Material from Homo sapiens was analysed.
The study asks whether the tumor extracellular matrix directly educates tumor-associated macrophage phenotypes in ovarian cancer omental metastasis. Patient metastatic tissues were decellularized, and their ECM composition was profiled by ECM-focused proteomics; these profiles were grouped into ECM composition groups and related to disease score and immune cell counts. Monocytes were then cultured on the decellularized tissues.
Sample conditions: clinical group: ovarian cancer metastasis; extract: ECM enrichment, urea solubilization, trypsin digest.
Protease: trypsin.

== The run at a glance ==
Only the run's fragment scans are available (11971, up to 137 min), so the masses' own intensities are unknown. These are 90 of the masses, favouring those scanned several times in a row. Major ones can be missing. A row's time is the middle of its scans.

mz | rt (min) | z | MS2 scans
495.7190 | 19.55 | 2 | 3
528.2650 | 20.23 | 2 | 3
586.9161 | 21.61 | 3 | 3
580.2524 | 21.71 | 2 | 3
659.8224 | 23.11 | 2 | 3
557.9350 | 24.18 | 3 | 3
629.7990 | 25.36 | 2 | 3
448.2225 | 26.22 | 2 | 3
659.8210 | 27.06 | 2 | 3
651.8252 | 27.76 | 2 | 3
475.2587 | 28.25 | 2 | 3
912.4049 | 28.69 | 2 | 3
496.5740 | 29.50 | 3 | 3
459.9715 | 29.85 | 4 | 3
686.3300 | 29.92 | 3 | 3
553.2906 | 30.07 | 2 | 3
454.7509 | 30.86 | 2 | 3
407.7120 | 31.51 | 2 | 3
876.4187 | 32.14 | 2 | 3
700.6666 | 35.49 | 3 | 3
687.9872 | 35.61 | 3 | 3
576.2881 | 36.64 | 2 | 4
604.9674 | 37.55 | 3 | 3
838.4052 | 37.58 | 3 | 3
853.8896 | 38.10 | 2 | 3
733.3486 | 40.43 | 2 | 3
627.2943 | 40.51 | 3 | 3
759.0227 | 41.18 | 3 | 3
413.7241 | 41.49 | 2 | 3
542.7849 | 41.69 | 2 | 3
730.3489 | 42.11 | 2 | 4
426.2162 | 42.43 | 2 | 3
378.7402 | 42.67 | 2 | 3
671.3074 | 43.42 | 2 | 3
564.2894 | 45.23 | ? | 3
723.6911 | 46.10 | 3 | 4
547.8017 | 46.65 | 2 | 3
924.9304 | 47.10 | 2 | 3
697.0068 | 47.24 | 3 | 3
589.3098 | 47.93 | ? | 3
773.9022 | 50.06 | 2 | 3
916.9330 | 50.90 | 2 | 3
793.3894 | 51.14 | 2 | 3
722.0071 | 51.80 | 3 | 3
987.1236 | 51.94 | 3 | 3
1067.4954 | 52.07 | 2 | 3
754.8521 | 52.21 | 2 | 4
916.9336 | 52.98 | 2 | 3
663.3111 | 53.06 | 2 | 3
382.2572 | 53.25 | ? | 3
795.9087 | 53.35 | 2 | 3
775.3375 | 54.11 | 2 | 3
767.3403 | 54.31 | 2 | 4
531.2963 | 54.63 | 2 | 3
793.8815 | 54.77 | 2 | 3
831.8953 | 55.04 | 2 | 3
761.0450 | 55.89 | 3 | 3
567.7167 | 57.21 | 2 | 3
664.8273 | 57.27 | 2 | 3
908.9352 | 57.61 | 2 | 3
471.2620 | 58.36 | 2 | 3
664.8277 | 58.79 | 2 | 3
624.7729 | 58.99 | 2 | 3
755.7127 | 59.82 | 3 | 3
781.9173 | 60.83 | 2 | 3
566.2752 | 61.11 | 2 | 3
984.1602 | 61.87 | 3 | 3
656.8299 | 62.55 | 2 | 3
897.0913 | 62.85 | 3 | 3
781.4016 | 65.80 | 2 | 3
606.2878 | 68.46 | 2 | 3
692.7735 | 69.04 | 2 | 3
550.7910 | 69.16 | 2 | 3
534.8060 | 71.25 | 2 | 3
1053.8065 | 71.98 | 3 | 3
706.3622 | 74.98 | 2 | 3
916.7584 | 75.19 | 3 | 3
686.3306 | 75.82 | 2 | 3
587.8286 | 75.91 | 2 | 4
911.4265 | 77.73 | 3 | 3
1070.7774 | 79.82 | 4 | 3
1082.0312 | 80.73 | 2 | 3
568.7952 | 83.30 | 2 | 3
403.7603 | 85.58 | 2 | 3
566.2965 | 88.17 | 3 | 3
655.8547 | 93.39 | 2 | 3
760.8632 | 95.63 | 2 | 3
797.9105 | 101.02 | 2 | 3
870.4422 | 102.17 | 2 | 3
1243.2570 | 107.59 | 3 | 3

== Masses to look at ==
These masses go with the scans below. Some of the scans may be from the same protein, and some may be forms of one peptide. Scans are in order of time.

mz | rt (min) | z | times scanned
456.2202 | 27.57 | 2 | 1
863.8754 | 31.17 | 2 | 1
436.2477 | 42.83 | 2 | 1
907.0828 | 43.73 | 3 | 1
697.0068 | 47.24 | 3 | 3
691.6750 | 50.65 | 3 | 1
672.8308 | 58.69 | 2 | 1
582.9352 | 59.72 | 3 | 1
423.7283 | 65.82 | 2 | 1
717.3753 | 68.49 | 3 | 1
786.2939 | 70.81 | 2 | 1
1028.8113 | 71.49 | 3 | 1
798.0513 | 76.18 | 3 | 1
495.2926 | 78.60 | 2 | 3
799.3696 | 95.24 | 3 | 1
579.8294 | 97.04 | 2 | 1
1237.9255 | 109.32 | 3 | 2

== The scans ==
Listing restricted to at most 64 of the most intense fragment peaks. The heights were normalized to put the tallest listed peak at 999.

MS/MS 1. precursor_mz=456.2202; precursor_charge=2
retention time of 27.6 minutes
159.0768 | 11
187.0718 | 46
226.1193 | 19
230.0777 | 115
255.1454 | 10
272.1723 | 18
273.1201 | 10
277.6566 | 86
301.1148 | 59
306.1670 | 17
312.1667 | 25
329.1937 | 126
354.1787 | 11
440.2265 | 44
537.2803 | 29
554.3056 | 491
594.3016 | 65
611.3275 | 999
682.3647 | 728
Leading candidate: (carb)-GEAGPQGPR
Estimated probability: 0.90
Lower-ranked matches: none
From: Collagen alpha-1(I) chain (COL1A1, P02452)
Annotation: 226.1193: internal PQ | 230.0777: b2+ | 255.1454: y2-NH3+ | 272.1723: y2+ | 273.1201: a3+ | 277.6566: y5++ | 301.1148: b3+ | 306.1670: y6++ | 312.1667: y3-NH3+ | 329.1937: y3+ | 354.1787: internal AGPQ | 440.2265: y4-NH3+ | 537.2803: y5-NH3+ | 554.3056: y5+ | 594.3016: y6-NH3+ | 611.3275: y6+ | 682.3647: y7+

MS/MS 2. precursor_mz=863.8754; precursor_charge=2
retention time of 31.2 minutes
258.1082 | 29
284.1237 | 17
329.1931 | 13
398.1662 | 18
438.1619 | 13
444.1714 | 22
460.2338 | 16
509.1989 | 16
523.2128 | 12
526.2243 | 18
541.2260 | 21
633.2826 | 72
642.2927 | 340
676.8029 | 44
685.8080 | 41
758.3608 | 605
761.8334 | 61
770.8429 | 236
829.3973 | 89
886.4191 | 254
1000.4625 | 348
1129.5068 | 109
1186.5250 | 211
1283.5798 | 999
Leading candidate: GEP(ox)GSPGENGAP(ox)GQMGPR
Estimated probability: 0.65
Lower-ranked matches: something else (0.35)
From: Collagen alpha-1(I) chain (COL1A1, P02452), if the peptide is right
Annotation: 258.1082: internal P(ox)GS | 284.1237: internal PGE | 329.1931: y3+ | 398.1662: internal PGEN | 444.1714: b5+ | 460.2338: y4+ | 523.2128: b6-H2O+ | 526.2243: internal PGENGA | 541.2260: b6+ | 633.2826: y13-H2O++ | 642.2927: y13++ | 676.8029: y14-H2O++ | 685.8080: y14++ | 758.3608: y7+ | 761.8334: y16-H2O++ | 770.8429: y16++ | 829.3973: y8+ | 886.4191: y9+ | 1000.4625: y10+ | 1129.5068: y11+ | 1186.5250: y12+ | 1283.5798: y13+

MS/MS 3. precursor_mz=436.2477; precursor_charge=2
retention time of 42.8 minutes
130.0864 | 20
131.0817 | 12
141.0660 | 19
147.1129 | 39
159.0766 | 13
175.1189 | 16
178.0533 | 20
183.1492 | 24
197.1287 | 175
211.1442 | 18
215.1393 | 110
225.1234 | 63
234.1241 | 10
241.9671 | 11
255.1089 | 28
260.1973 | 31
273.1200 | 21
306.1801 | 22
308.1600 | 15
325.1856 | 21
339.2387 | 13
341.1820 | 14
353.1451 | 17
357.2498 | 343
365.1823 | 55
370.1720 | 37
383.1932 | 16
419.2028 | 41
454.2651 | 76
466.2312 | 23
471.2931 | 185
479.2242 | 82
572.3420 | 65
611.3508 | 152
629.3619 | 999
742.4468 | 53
Leading candidate: ELGTNPLK
Estimated probability: 0.99
Lower-ranked matches: none
From: Decorin (DCN, P07585)
Annotation: 130.0864: y1-NH3+ | 131.0817: internal GT-CO | 141.0660: internal GT-H2O | 147.1129: y1+ | 159.0766: internal GT | 183.1492: internal PL-CO | 211.1442: internal PL | 215.1393: a2+ | 225.1234: b2-H2O+ | 255.1089: internal GTN-H2O | 260.1973: y2+ | 273.1200: internal GTN | 306.1801: y6-H2O++ | 325.1856: internal NPL | 339.2387: y3-H2O+ | 357.2498: y3+ | 370.1720: internal GTNP | 383.1932: b4-H2O+ | 454.2651: y4-NH3+ | 471.2931: y4+ | 572.3420: y5+ | 611.3508: y6-H2O+ | 629.3619: y6+ | 742.4468: y7+

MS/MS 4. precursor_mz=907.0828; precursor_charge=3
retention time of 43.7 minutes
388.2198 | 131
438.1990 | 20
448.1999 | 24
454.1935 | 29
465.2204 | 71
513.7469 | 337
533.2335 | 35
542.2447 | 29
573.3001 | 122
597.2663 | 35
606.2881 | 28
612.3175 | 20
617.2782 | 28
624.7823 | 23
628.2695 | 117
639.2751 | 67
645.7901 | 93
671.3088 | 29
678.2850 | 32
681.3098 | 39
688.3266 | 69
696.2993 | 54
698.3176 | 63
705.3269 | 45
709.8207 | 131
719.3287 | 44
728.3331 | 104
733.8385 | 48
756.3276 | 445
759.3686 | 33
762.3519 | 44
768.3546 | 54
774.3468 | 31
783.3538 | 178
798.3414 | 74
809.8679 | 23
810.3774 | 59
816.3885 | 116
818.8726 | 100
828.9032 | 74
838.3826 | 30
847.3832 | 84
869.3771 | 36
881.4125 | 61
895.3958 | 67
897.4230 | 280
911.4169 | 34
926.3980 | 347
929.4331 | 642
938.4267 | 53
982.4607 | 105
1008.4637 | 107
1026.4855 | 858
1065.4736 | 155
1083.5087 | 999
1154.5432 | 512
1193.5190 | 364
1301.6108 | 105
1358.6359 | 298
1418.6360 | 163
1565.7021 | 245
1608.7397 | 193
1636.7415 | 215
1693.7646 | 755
Leading candidate: GAP(ox)GDRGEP(ox)GPP(ox)GPAGFAGPP(ox)GADGQP(ox)GAK
Estimated probability: 0.70
Lower-ranked matches: something else (0.30)
From: Collagen alpha-1(I) chain (COL1A1, P02452), if the peptide is right
Annotation: 388.2198: y4+ | 438.1990: internal P(ox)GPP(ox)G | 454.1935: internal PP(ox)GAD | 465.2204: y10++ | 513.7469: y11++ | 573.3001: y6+ | 597.2663: b13++ | 628.2695: internal P(ox)GDRGE | 645.7901: b14++ | 681.3098: b15++ | 688.3266: y7+ | 709.8207: b16++ | 728.3331: a8+ | 756.3276: b8+ | 759.3686: y8+ | 774.3468: b17-H2O++ | 783.3538: b17++ | 809.8679: b18-H2O++ | 816.3885: y9+ | 818.8726: b18++ | 838.3826: b19-H2O++ | 847.3832: b19++ | 869.3771: b9+ | 897.4230: y20++ | 911.4169: y10-H2O+ | 926.3980: b10+ | 929.4331: y10+ | 982.4607: y22++ | 1026.4855: y11+ | 1083.5087: y12+ | 1154.5432: y13+ | 1193.5190: b13+ | 1301.6108: y14+ | 1358.6359: y15+ | 1418.6360: b16+ | 1565.7021: b17+ | 1608.7397: a18+ | 1636.7415: b18+ | 1693.7646: b19+

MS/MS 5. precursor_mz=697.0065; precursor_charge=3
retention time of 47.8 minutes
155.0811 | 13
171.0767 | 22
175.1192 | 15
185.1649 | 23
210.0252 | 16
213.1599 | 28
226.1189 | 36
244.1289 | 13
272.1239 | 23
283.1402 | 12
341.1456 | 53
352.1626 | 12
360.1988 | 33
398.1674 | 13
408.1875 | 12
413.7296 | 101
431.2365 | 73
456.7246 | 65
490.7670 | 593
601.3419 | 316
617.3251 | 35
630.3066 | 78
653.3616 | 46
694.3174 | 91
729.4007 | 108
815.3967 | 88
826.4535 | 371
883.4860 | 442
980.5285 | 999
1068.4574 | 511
Leading candidate: GSPGADGPAGAP(ox)GTPGPQGIAGQR
Estimated probability: 0.30
Lower-ranked matches: something else (0.70)
From: Collagen alpha-1(I) chain (COL1A1, P02452), if the peptide is right
Annotation: 155.0811: internal PG | 171.0767: internal P(ox)G | 175.1192: y1+ | 226.1189: internal PQ | 272.1239: internal P(ox)GT | 283.1402: internal GPQ | 341.1456: internal PGAD | 352.1626: b5-H2O+ | 360.1988: y3+ | 398.1674: internal PGADG | 413.7296: y8++ | 431.2365: y4+ | 490.7670: y10++ | 601.3419: y6+ | 617.3251: y13-H2O++ | 729.4007: y7+ | 826.4535: y8+ | 980.5285: y10+

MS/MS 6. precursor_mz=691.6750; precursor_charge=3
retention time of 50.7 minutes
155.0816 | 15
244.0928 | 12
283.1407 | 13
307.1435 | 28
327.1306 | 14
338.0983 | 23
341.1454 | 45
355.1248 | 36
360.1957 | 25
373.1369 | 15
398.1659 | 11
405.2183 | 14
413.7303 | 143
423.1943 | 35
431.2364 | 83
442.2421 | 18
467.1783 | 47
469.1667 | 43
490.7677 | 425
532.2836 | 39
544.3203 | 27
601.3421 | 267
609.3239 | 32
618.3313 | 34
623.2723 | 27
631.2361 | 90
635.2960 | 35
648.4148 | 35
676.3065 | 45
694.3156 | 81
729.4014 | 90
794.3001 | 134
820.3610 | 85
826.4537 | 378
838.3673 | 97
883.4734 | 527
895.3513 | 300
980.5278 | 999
Leading candidate: GSPGADGPAGAPGTPGPQGIAGQR
Estimated probability: 0.90
Lower-ranked matches: none
From: Collagen alpha-1(I) chain (COL1A1, P02452)
Annotation: 155.0816: internal PG | 244.0928: internal GAD | 283.1407: internal GPQ | 341.1454: internal PGAD | 360.1957: y3+ | 398.1659: internal PGADG | 405.2183: y8-NH3++ | 413.7303: y8++ | 431.2364: y4+ | 442.2421: y9++ | 490.7677: y10++ | 532.2836: y11-H2O++ | 544.3203: y5+ | 601.3421: y6+ | 609.3239: y13-H2O++ | 618.3313: y13++ | 729.4014: y7+ | 820.3610: b11-H2O+ | 826.4537: y8+ | 838.3673: b11+ | 883.4734: y9+ | 980.5278: y10+

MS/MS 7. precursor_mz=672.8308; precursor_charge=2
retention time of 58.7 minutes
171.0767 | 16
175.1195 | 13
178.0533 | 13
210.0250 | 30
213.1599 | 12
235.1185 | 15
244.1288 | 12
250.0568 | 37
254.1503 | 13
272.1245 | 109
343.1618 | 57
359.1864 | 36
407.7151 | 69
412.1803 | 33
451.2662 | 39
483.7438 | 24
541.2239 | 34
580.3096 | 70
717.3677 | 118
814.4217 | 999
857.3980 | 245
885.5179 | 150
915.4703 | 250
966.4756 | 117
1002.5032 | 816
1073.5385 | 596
Leading candidate: (carb)-DIASTPHELYR
Estimated probability: 0.80
Lower-ranked matches: something else (0.20)
From: Collagen alpha-2(VI) chain (COL6A2, P12110), if the peptide is right
Annotation: 175.1195: y1+ | 235.1185: internal PH | 244.1288: a2+ | 272.1245: b2+ | 343.1618: b3+ | 359.1864: y5++ | 407.7151: y6++ | 412.1803: b4-H2O+ | 451.2662: y3+ | 580.3096: y4+ | 717.3677: y5+ | 814.4217: y6+ | 915.4703: y7+ | 1002.5032: y8+ | 1073.5385: y9+

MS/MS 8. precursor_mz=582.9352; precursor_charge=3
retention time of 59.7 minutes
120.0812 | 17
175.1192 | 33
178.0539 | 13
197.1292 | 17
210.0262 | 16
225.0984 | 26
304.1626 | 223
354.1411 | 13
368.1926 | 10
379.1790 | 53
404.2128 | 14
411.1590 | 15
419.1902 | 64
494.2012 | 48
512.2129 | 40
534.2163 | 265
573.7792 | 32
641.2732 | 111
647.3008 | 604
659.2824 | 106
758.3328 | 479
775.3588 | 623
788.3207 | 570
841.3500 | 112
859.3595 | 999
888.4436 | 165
Leading candidate: SHEGTFEAIQLDDER
Estimated probability: 0.99
Lower-ranked matches: none
From: Collagen alpha-2(VI) chain (COL6A2, P12110)
Annotation: 120.0812: F immonium | 175.1192: y1+ | 225.0984: b2+ | 304.1626: y2+ | 354.1411: b3+ | 379.1790: y6-H2O++ | 411.1590: b4+ | 419.1902: y3+ | 494.2012: b5-H2O+ | 512.2129: b5+ | 534.2163: y4+ | 641.2732: b6-H2O+ | 647.3008: y5+ | 659.2824: b6+ | 758.3328: y6-NH3+ | 775.3588: y6+ | 788.3207: b7+ | 841.3500: b8-H2O+ | 859.3595: b8+ | 888.4436: y7+

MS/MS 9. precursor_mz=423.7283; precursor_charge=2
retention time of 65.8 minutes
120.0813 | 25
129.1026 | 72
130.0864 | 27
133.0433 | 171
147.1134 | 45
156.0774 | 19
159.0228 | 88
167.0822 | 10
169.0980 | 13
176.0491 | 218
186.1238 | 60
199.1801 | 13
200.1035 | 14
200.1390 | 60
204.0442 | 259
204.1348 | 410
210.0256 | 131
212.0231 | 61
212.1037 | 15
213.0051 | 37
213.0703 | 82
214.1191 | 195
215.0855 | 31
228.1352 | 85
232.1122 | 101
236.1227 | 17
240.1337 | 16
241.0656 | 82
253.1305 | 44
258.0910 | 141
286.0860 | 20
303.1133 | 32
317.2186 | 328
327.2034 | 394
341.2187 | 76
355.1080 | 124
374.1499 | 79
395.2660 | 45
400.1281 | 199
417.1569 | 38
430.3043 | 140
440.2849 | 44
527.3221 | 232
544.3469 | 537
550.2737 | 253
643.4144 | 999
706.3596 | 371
Leading candidate: (carb)-C(cam)VNLIGK
Estimated probability: 0.90
Lower-ranked matches: none
From: Fibrillin-1 (FBN1, P35555)
Annotation: 129.1026: y1-H2O+ | 130.0864: y1-NH3+ | 133.0433: C(cam) immonium | 147.1134: y1+ | 176.0491: a1+ | 186.1238: y2-H2O+ | 200.1390: internal NL-CO | 204.0442: b1+ | 204.1348: y2+ | 214.1191: internal VN | 228.1352: internal NL | 303.1133: b2+ | 317.2186: y3+ | 327.2034: internal VNL | 341.2187: internal NLI | 400.1281: b3-NH3+ | 417.1569: b3+ | 430.3043: y4+ | 440.2849: internal VNLI | 527.3221: y5-NH3+ | 544.3469: y5+ | 643.4144: y6+

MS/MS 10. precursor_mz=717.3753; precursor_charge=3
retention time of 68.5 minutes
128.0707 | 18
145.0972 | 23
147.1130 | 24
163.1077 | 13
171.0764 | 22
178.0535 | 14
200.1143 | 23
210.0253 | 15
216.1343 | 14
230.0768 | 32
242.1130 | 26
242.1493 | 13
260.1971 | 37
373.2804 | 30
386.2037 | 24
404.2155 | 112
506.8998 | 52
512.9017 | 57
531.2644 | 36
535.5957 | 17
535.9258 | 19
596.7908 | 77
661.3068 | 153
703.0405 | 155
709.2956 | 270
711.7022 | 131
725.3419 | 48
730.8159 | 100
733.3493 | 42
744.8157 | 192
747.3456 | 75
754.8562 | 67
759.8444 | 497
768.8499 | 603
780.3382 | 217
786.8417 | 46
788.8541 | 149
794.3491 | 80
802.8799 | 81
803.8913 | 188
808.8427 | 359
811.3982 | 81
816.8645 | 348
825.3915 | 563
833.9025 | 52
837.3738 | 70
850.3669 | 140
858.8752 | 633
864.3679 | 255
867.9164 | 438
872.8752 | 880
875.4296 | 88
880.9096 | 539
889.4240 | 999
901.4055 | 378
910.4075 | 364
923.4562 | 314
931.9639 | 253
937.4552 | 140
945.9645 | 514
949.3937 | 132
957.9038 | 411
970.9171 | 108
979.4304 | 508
Leading candidate: no confident match

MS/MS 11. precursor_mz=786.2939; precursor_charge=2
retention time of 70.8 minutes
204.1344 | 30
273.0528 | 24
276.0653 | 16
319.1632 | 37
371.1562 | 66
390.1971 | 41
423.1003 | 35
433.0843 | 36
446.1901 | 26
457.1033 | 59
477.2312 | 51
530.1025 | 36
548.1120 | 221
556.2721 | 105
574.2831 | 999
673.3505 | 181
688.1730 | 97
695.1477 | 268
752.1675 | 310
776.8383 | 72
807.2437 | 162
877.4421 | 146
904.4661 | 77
Leading candidate: C(pyrocam)EC(cam)DM(ox)GFVPSADGK
Estimated probability: 0.75
Lower-ranked matches: something else (0.25)
From: Fibrillin-1 (FBN1, P35555), if the peptide is right
Annotation: 204.1344: y2+ | 273.0528: b2+ | 276.0653: internal C(cam)D | 319.1632: y3+ | 371.1562: internal PSAD | 390.1971: y4+ | 423.1003: internal C(cam)DM(ox) | 433.0843: b3+ | 477.2312: y5+ | 530.1025: b4-H2O+ | 548.1120: b4+ | 556.2721: y6-H2O+ | 574.2831: y6+ | 673.3505: y7+ | 688.1730: b6-CH4SO+ | 695.1477: b5+ | 752.1675: b6+ | 877.4421: y9+

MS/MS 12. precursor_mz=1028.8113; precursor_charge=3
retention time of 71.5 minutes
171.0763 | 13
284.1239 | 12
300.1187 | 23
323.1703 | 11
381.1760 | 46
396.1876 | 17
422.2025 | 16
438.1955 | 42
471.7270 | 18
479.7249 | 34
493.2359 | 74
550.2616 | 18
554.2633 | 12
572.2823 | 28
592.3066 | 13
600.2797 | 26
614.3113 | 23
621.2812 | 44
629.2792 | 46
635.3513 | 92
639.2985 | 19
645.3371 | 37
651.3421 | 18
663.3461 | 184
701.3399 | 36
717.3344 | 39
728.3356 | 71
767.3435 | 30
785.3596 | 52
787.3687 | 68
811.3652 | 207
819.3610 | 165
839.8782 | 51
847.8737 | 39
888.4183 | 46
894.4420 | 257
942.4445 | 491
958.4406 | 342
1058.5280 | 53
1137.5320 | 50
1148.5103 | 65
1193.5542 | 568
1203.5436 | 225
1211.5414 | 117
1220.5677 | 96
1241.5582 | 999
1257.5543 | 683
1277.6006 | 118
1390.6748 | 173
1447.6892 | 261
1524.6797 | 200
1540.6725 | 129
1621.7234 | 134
Leading candidate: GLP(ox)GPPGAP(ox)GPQGFQGPP(ox)GEP(ox)GEP(ox)GASGPMGPR
Estimated probability: 0.35
Lower-ranked matches: something else (0.65)
From: Collagen alpha-1(I) chain (COL1A1, P02452), if the peptide is right
Annotation: 171.0763: internal P(ox)G | 300.1187: internal P(ox)GE | 323.1703: b4-H2O+ | 396.1876: internal P(ox)GPQ | 422.2025: internal P(ox)GPPG | 471.7270: y10++ | 592.3066: b7+ | 600.2797: internal P(ox)GPQGF | 614.3113: y6+ | 621.2812: y13++ | 635.3513: a8+ | 645.3371: b8-H2O+ | 663.3461: b8+ | 701.3399: y7+ | 819.3610: y17++ | 847.8737: y18++ | 942.4445: y10+ | 1058.5280: b12+ | 1211.5414: y25++ | 1241.5582: y13+ | 1390.6748: b15+ | 1447.6892: b16+ | 1540.6725: y16+

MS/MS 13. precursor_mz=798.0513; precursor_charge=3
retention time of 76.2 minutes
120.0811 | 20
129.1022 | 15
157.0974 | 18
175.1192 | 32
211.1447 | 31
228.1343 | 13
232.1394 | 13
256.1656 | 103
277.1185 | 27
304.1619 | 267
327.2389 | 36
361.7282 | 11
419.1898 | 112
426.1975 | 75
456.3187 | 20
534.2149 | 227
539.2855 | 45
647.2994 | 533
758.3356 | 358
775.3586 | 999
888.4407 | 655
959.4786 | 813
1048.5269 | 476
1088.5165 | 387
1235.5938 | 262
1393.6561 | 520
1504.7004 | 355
Compared with scan 8, the neutral mass is about 645.35 Da heavier. The peaks in common include that scan's y1+, y2+, y3+, y4+, y5+, y6+ and y7+. Moved by the same mass: scan 8's b8+ to 1504.7004 (b14+ here).
Leading candidate: VGVVQYSHEGTFEAIQLDDER
Estimated probability: 0.99
Lower-ranked matches: none
From: Collagen alpha-2(VI) chain (COL6A2, P12110)
Annotation: 120.0811: F immonium | 129.1022: a2+ | 157.0974: b2+ | 175.1192: y1+ | 228.1343: internal VQ | 256.1656: b3+ | 277.1185: internal FE | 304.1619: y2+ | 419.1898: y3+ | 534.2149: y4+ | 647.2994: y5+ | 758.3356: y6-NH3+ | 775.3586: y6+ | 888.4407: y7+ | 959.4786: y8+ | 1088.5165: y9+ | 1235.5938: y10+ | 1393.6561: y12+ | 1504.7004: b14+

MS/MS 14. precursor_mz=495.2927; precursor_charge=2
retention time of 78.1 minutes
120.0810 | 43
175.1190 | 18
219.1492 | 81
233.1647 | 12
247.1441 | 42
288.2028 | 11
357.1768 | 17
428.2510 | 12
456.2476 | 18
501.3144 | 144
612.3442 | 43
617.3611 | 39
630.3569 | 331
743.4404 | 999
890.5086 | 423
Leading candidate: VFLENVIR
Estimated probability: 0.99
Lower-ranked matches: none
From: Histone H4 (H4C1, P62805)
Annotation: 120.0810: F immonium | 175.1190: y1+ | 219.1492: a2+ | 247.1441: b2+ | 288.2028: y2+ | 357.1768: internal LEN | 456.2476: internal LENV | 501.3144: y4+ | 612.3442: y5-H2O+ | 630.3569: y5+ | 743.4404: y6+ | 890.5086: y7+

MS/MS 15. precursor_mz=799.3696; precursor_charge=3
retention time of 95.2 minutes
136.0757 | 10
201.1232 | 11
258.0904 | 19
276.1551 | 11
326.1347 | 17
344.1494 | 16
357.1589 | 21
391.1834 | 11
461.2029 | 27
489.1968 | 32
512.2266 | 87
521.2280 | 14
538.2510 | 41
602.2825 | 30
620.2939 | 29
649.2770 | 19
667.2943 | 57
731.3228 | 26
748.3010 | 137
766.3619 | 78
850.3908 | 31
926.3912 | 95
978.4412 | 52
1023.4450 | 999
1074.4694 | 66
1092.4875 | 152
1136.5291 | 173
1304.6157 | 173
Leading candidate: EVDYLETQNPALPC(cam)VEFDEK
Estimated probability: 0.99
Lower-ranked matches: none
From: Olfactomedin-like protein 3 (OLFML3, Q9NRN5)
Annotation: 136.0757: Y immonium | 201.1232: a2+ | 258.0904: internal PC(cam) | 276.1551: y2+ | 326.1347: b3-H2O+ | 344.1494: b3+ | 357.1589: internal PC(cam)V | 391.1834: y3+ | 489.1968: b4-H2O+ | 512.2266: y8++ | 521.2280: y4-NH3+ | 538.2510: y4+ | 602.2825: b5-H2O+ | 620.2939: b5+ | 649.2770: y5-H2O+ | 667.2943: y5+ | 731.3228: b6-H2O+ | 748.3010: internal PC(cam)VEFD | 766.3619: y6+ | 850.3908: b7+ | 926.3912: y7+ | 978.4412: b8+ | 1023.4450: y8+ | 1074.4694: b9-H2O+ | 1092.4875: b9+ | 1136.5291: y9+ | 1304.6157: y11+

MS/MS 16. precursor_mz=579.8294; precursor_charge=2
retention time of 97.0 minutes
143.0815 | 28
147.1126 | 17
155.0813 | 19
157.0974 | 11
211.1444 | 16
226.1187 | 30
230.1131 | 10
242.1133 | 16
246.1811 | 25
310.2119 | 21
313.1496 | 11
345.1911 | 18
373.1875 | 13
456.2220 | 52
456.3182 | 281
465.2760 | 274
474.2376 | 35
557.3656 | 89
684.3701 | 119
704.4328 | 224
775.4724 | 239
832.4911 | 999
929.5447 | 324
Leading candidate: (carb)-VSPGAFTPLVK
Estimated probability: 0.85
Lower-ranked matches: something else (0.15)
From: Decorin (DCN, P07585)
Annotation: 143.0815: b1+ | 147.1126: y1+ | 155.0813: internal PG | 211.1444: internal PL | 226.1187: internal PGA | 230.1131: b2+ | 242.1133: internal SPG | 246.1811: y2+ | 310.2119: internal PLV | 313.1496: internal SPGA | 373.1875: internal PGAF | 456.3182: y4+ | 465.2760: y9++ | 474.2376: internal PGAFT | 557.3656: y5+ | 704.4328: y6+ | 775.4724: y7+ | 832.4911: y8+ | 929.5447: y9+

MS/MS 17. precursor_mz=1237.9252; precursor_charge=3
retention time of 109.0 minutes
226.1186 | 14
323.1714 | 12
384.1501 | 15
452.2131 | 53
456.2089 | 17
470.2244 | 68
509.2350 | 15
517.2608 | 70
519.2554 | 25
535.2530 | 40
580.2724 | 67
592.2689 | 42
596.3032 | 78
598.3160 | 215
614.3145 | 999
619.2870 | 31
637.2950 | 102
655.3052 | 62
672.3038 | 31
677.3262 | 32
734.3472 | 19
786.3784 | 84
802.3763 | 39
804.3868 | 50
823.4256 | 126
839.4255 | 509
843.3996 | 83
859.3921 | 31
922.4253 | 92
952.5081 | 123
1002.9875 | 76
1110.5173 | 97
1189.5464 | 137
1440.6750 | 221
Leading candidate: TGDAGPVGPP(ox)GP(ox)PGPPGP(ox)PGPPSAGFDFSFLPQPP(ox)QEK
Estimated probability: 0.25
Lower-ranked matches: TGDAGPVGP(ox)PGPP(ox)GPPGP(ox)PGPPSAGFDFSFLPQPP(ox)QEK (0.05); TGDAGPVGP(ox)PGP(ox)PGPPGPP(ox)GPPSAGFDFSFLPQPP(ox)QEK (0.05); something else (0.65)
These differ only in where the modification sits.
From: Collagen alpha-1(I) chain (COL1A1, P02452), if the peptide is right
Annotation, taking the likeliest candidate: 226.1186: internal PQ | 323.1714: internal PQP | 384.1501: b5-H2O+ | 517.2608: y4+ | 519.2554: internal P(ox)PGPPG | 535.2530: internal PP(ox)GP(ox)PG | 580.2724: b7-H2O+ | 596.3032: y5-H2O+ | 614.3145: y5+ | 637.2950: b8-H2O+ | 655.3052: b8+ | 734.3472: b9-H2O+ | 839.4255: y7+ | 922.4253: b11+ | 952.5081: y8+ | 1002.9875: y18++ | 1189.5464: b14+ | 1440.6750: b17+

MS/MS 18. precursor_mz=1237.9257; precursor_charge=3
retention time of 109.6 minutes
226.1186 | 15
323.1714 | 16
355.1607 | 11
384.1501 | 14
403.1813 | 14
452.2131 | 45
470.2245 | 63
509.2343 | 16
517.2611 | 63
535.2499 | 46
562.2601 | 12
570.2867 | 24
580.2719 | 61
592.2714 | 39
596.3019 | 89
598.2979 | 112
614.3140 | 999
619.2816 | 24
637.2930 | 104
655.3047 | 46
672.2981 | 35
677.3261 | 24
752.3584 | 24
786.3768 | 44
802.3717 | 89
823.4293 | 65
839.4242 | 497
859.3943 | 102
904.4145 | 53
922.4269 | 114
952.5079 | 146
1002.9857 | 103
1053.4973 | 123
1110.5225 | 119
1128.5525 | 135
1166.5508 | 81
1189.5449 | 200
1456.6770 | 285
Leading candidate: TGDAGPVGPP(ox)GPP(ox)GP(ox)PGPPGPPSAGFDFSFLPQPP(ox)QEK
Estimated probability: 0.15
Lower-ranked matches: TGDAGPVGPP(ox)GP(ox)PGPP(ox)GPPGPPSAGFDFSFLPQPP(ox)QEK (0.15); something else (0.70)
These differ only in where the modification sits.
From: Collagen alpha-1(I) chain (COL1A1, P02452), if the peptide is right
Annotation, taking the likeliest candidate: 226.1186: internal PQ | 323.1714: internal PQP | 384.1501: b5-H2O+ | 517.2611: y4+ | 535.2499: internal PP(ox)GPP(ox)G | 580.2719: b7-H2O+ | 596.3019: y5-H2O+ | 614.3140: y5+ | 637.2930: b8-H2O+ | 655.3047: b8+ | 752.3584: b9+ | 839.4242: y7+ | 904.4145: b11-H2O+ | 922.4269: b11+ | 952.5079: y8+ | 1002.9857: y18++ | 1128.5525: y21++ | 1189.5449: b14+ | 1456.6770: b17+

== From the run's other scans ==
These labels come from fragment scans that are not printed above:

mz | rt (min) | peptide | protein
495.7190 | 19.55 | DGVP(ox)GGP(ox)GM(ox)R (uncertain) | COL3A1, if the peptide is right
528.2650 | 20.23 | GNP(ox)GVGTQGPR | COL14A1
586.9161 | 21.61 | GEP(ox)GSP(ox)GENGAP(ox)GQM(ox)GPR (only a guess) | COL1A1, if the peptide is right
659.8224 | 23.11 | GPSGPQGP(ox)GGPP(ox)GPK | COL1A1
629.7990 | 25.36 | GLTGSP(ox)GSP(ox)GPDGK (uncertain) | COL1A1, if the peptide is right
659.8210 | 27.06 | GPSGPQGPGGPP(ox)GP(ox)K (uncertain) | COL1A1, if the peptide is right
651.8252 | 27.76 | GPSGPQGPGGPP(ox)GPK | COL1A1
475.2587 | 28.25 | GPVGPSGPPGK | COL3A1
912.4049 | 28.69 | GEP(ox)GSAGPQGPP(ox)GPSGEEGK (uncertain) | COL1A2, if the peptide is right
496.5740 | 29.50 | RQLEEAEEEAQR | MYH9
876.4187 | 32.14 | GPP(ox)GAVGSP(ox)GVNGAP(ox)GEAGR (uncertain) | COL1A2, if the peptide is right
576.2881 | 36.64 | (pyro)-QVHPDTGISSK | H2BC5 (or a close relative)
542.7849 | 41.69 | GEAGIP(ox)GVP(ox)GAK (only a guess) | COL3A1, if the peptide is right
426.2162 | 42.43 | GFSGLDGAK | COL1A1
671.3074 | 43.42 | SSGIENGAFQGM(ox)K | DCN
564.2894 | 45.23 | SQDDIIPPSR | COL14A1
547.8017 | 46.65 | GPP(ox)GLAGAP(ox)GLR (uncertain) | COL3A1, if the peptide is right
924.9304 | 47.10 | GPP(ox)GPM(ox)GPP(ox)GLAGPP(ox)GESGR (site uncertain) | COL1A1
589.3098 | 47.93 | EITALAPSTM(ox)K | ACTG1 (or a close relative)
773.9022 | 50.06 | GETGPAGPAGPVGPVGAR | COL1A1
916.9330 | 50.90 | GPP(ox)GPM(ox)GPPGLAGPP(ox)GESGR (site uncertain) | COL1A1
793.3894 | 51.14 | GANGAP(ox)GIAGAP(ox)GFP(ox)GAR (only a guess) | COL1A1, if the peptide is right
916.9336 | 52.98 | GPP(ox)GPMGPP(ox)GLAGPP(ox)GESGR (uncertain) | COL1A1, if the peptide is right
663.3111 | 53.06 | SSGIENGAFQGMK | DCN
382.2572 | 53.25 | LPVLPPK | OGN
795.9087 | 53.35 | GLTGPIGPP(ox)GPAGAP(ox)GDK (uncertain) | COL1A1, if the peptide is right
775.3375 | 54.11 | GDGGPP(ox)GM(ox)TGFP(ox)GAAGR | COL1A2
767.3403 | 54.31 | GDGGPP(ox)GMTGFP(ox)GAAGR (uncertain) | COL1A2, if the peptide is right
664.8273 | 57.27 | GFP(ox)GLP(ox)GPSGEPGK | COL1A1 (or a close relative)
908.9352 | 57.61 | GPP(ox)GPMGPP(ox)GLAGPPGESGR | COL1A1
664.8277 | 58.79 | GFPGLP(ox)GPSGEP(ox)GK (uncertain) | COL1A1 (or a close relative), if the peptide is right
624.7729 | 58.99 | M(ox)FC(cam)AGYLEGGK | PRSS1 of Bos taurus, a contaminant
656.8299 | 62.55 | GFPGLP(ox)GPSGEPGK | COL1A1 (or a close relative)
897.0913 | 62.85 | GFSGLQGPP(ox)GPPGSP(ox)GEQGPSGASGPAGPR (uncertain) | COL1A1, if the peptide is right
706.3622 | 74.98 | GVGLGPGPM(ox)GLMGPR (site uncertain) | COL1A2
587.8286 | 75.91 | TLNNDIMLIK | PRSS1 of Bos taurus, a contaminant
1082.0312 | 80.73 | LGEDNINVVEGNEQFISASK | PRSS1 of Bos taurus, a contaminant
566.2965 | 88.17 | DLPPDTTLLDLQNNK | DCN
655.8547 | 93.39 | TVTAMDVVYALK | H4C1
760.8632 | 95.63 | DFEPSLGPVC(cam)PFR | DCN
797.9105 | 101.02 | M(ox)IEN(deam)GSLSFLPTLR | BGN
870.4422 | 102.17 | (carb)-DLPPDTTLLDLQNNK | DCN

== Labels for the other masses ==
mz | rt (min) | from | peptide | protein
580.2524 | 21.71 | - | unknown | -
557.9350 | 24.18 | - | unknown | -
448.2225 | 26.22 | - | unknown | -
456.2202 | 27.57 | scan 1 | (carb)-GEAGPQGPR | COL1A1
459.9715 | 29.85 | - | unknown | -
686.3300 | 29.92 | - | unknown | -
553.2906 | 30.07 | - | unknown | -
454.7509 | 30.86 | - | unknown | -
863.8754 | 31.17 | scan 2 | GEP(ox)GSPGENGAP(ox)GQMGPR (uncertain) | COL1A1, if the peptide is right
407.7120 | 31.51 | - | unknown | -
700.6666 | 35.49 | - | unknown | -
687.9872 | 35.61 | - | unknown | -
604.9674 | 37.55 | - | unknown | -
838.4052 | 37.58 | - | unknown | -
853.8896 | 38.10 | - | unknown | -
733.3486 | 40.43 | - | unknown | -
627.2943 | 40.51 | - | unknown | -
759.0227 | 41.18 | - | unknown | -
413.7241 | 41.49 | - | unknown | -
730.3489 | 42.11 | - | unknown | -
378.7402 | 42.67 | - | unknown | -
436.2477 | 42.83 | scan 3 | ELGTNPLK | DCN
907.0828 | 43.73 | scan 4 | GAP(ox)GDRGEP(ox)GPP(ox)GPAGFAGPP(ox)GADGQP(ox)GAK (uncertain) | COL1A1, if the peptide is right
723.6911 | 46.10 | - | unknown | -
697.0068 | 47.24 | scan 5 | GSPGADGPAGAP(ox)GTPGPQGIAGQR (only a guess) | COL1A1, if the peptide is right
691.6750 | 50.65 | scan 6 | GSPGADGPAGAPGTPGPQGIAGQR | COL1A1
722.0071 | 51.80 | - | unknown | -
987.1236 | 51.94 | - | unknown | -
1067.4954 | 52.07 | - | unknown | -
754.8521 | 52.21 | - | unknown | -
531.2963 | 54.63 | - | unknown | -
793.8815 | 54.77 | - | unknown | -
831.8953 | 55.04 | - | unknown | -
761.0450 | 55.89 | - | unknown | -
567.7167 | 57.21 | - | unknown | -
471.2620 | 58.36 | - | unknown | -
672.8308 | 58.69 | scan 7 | (carb)-DIASTPHELYR (uncertain) | COL6A2, if the peptide is right
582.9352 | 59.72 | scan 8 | SHEGTFEAIQLDDER | COL6A2
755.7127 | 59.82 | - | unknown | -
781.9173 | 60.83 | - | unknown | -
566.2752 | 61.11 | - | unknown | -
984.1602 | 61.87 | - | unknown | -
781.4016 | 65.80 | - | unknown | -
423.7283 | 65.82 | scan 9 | (carb)-C(cam)VNLIGK | FBN1
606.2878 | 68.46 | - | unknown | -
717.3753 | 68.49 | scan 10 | unknown | -
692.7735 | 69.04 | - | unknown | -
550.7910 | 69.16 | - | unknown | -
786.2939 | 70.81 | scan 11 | C(pyrocam)EC(cam)DM(ox)GFVPSADGK (uncertain) | FBN1, if the peptide is right
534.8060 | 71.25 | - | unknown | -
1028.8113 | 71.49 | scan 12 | GLP(ox)GPPGAP(ox)GPQGFQGPP(ox)GEP(ox)GEP(ox)GASGPMGPR (only a guess) | COL1A1, if the peptide is right
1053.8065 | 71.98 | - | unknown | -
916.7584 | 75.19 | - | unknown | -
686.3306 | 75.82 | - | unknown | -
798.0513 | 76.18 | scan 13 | VGVVQYSHEGTFEAIQLDDER | COL6A2
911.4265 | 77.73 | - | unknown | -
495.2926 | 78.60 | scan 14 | VFLENVIR | H4C1
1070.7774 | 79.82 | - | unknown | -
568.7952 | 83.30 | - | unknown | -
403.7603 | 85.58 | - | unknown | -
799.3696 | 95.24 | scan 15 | EVDYLETQNPALPC(cam)VEFDEK | OLFML3
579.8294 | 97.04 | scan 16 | (carb)-VSPGAFTPLVK | DCN
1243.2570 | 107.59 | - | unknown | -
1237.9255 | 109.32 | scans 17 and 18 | TGDAGPVGPP(ox)GP(ox)PGPPGP(ox)PGPPSAGFDFSFLPQPP(ox)QEK (only a guess) | COL1A1, if the peptide is right

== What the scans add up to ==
- Scans 1 and 6: 2 peptides of Collagen alpha-1(I) chain (COL1A1, P02452). These scans cover residues 353-361 and 935-958 of its 1464 residues. Scans 2, 4, 5, 12, 17 and 18 may belong here too.
- Scans 3 and 16: 2 peptides of Decorin (DCN, P07585). These scans cover residues 120-130 and 180-187 of its 359 residues.
- Scans 8 and 13: 2 peptides of Collagen alpha-2(VI) chain (COL6A2, P12110). These scans cover residues 660-680 of its 1019 residues. Scan 7 may belong here too.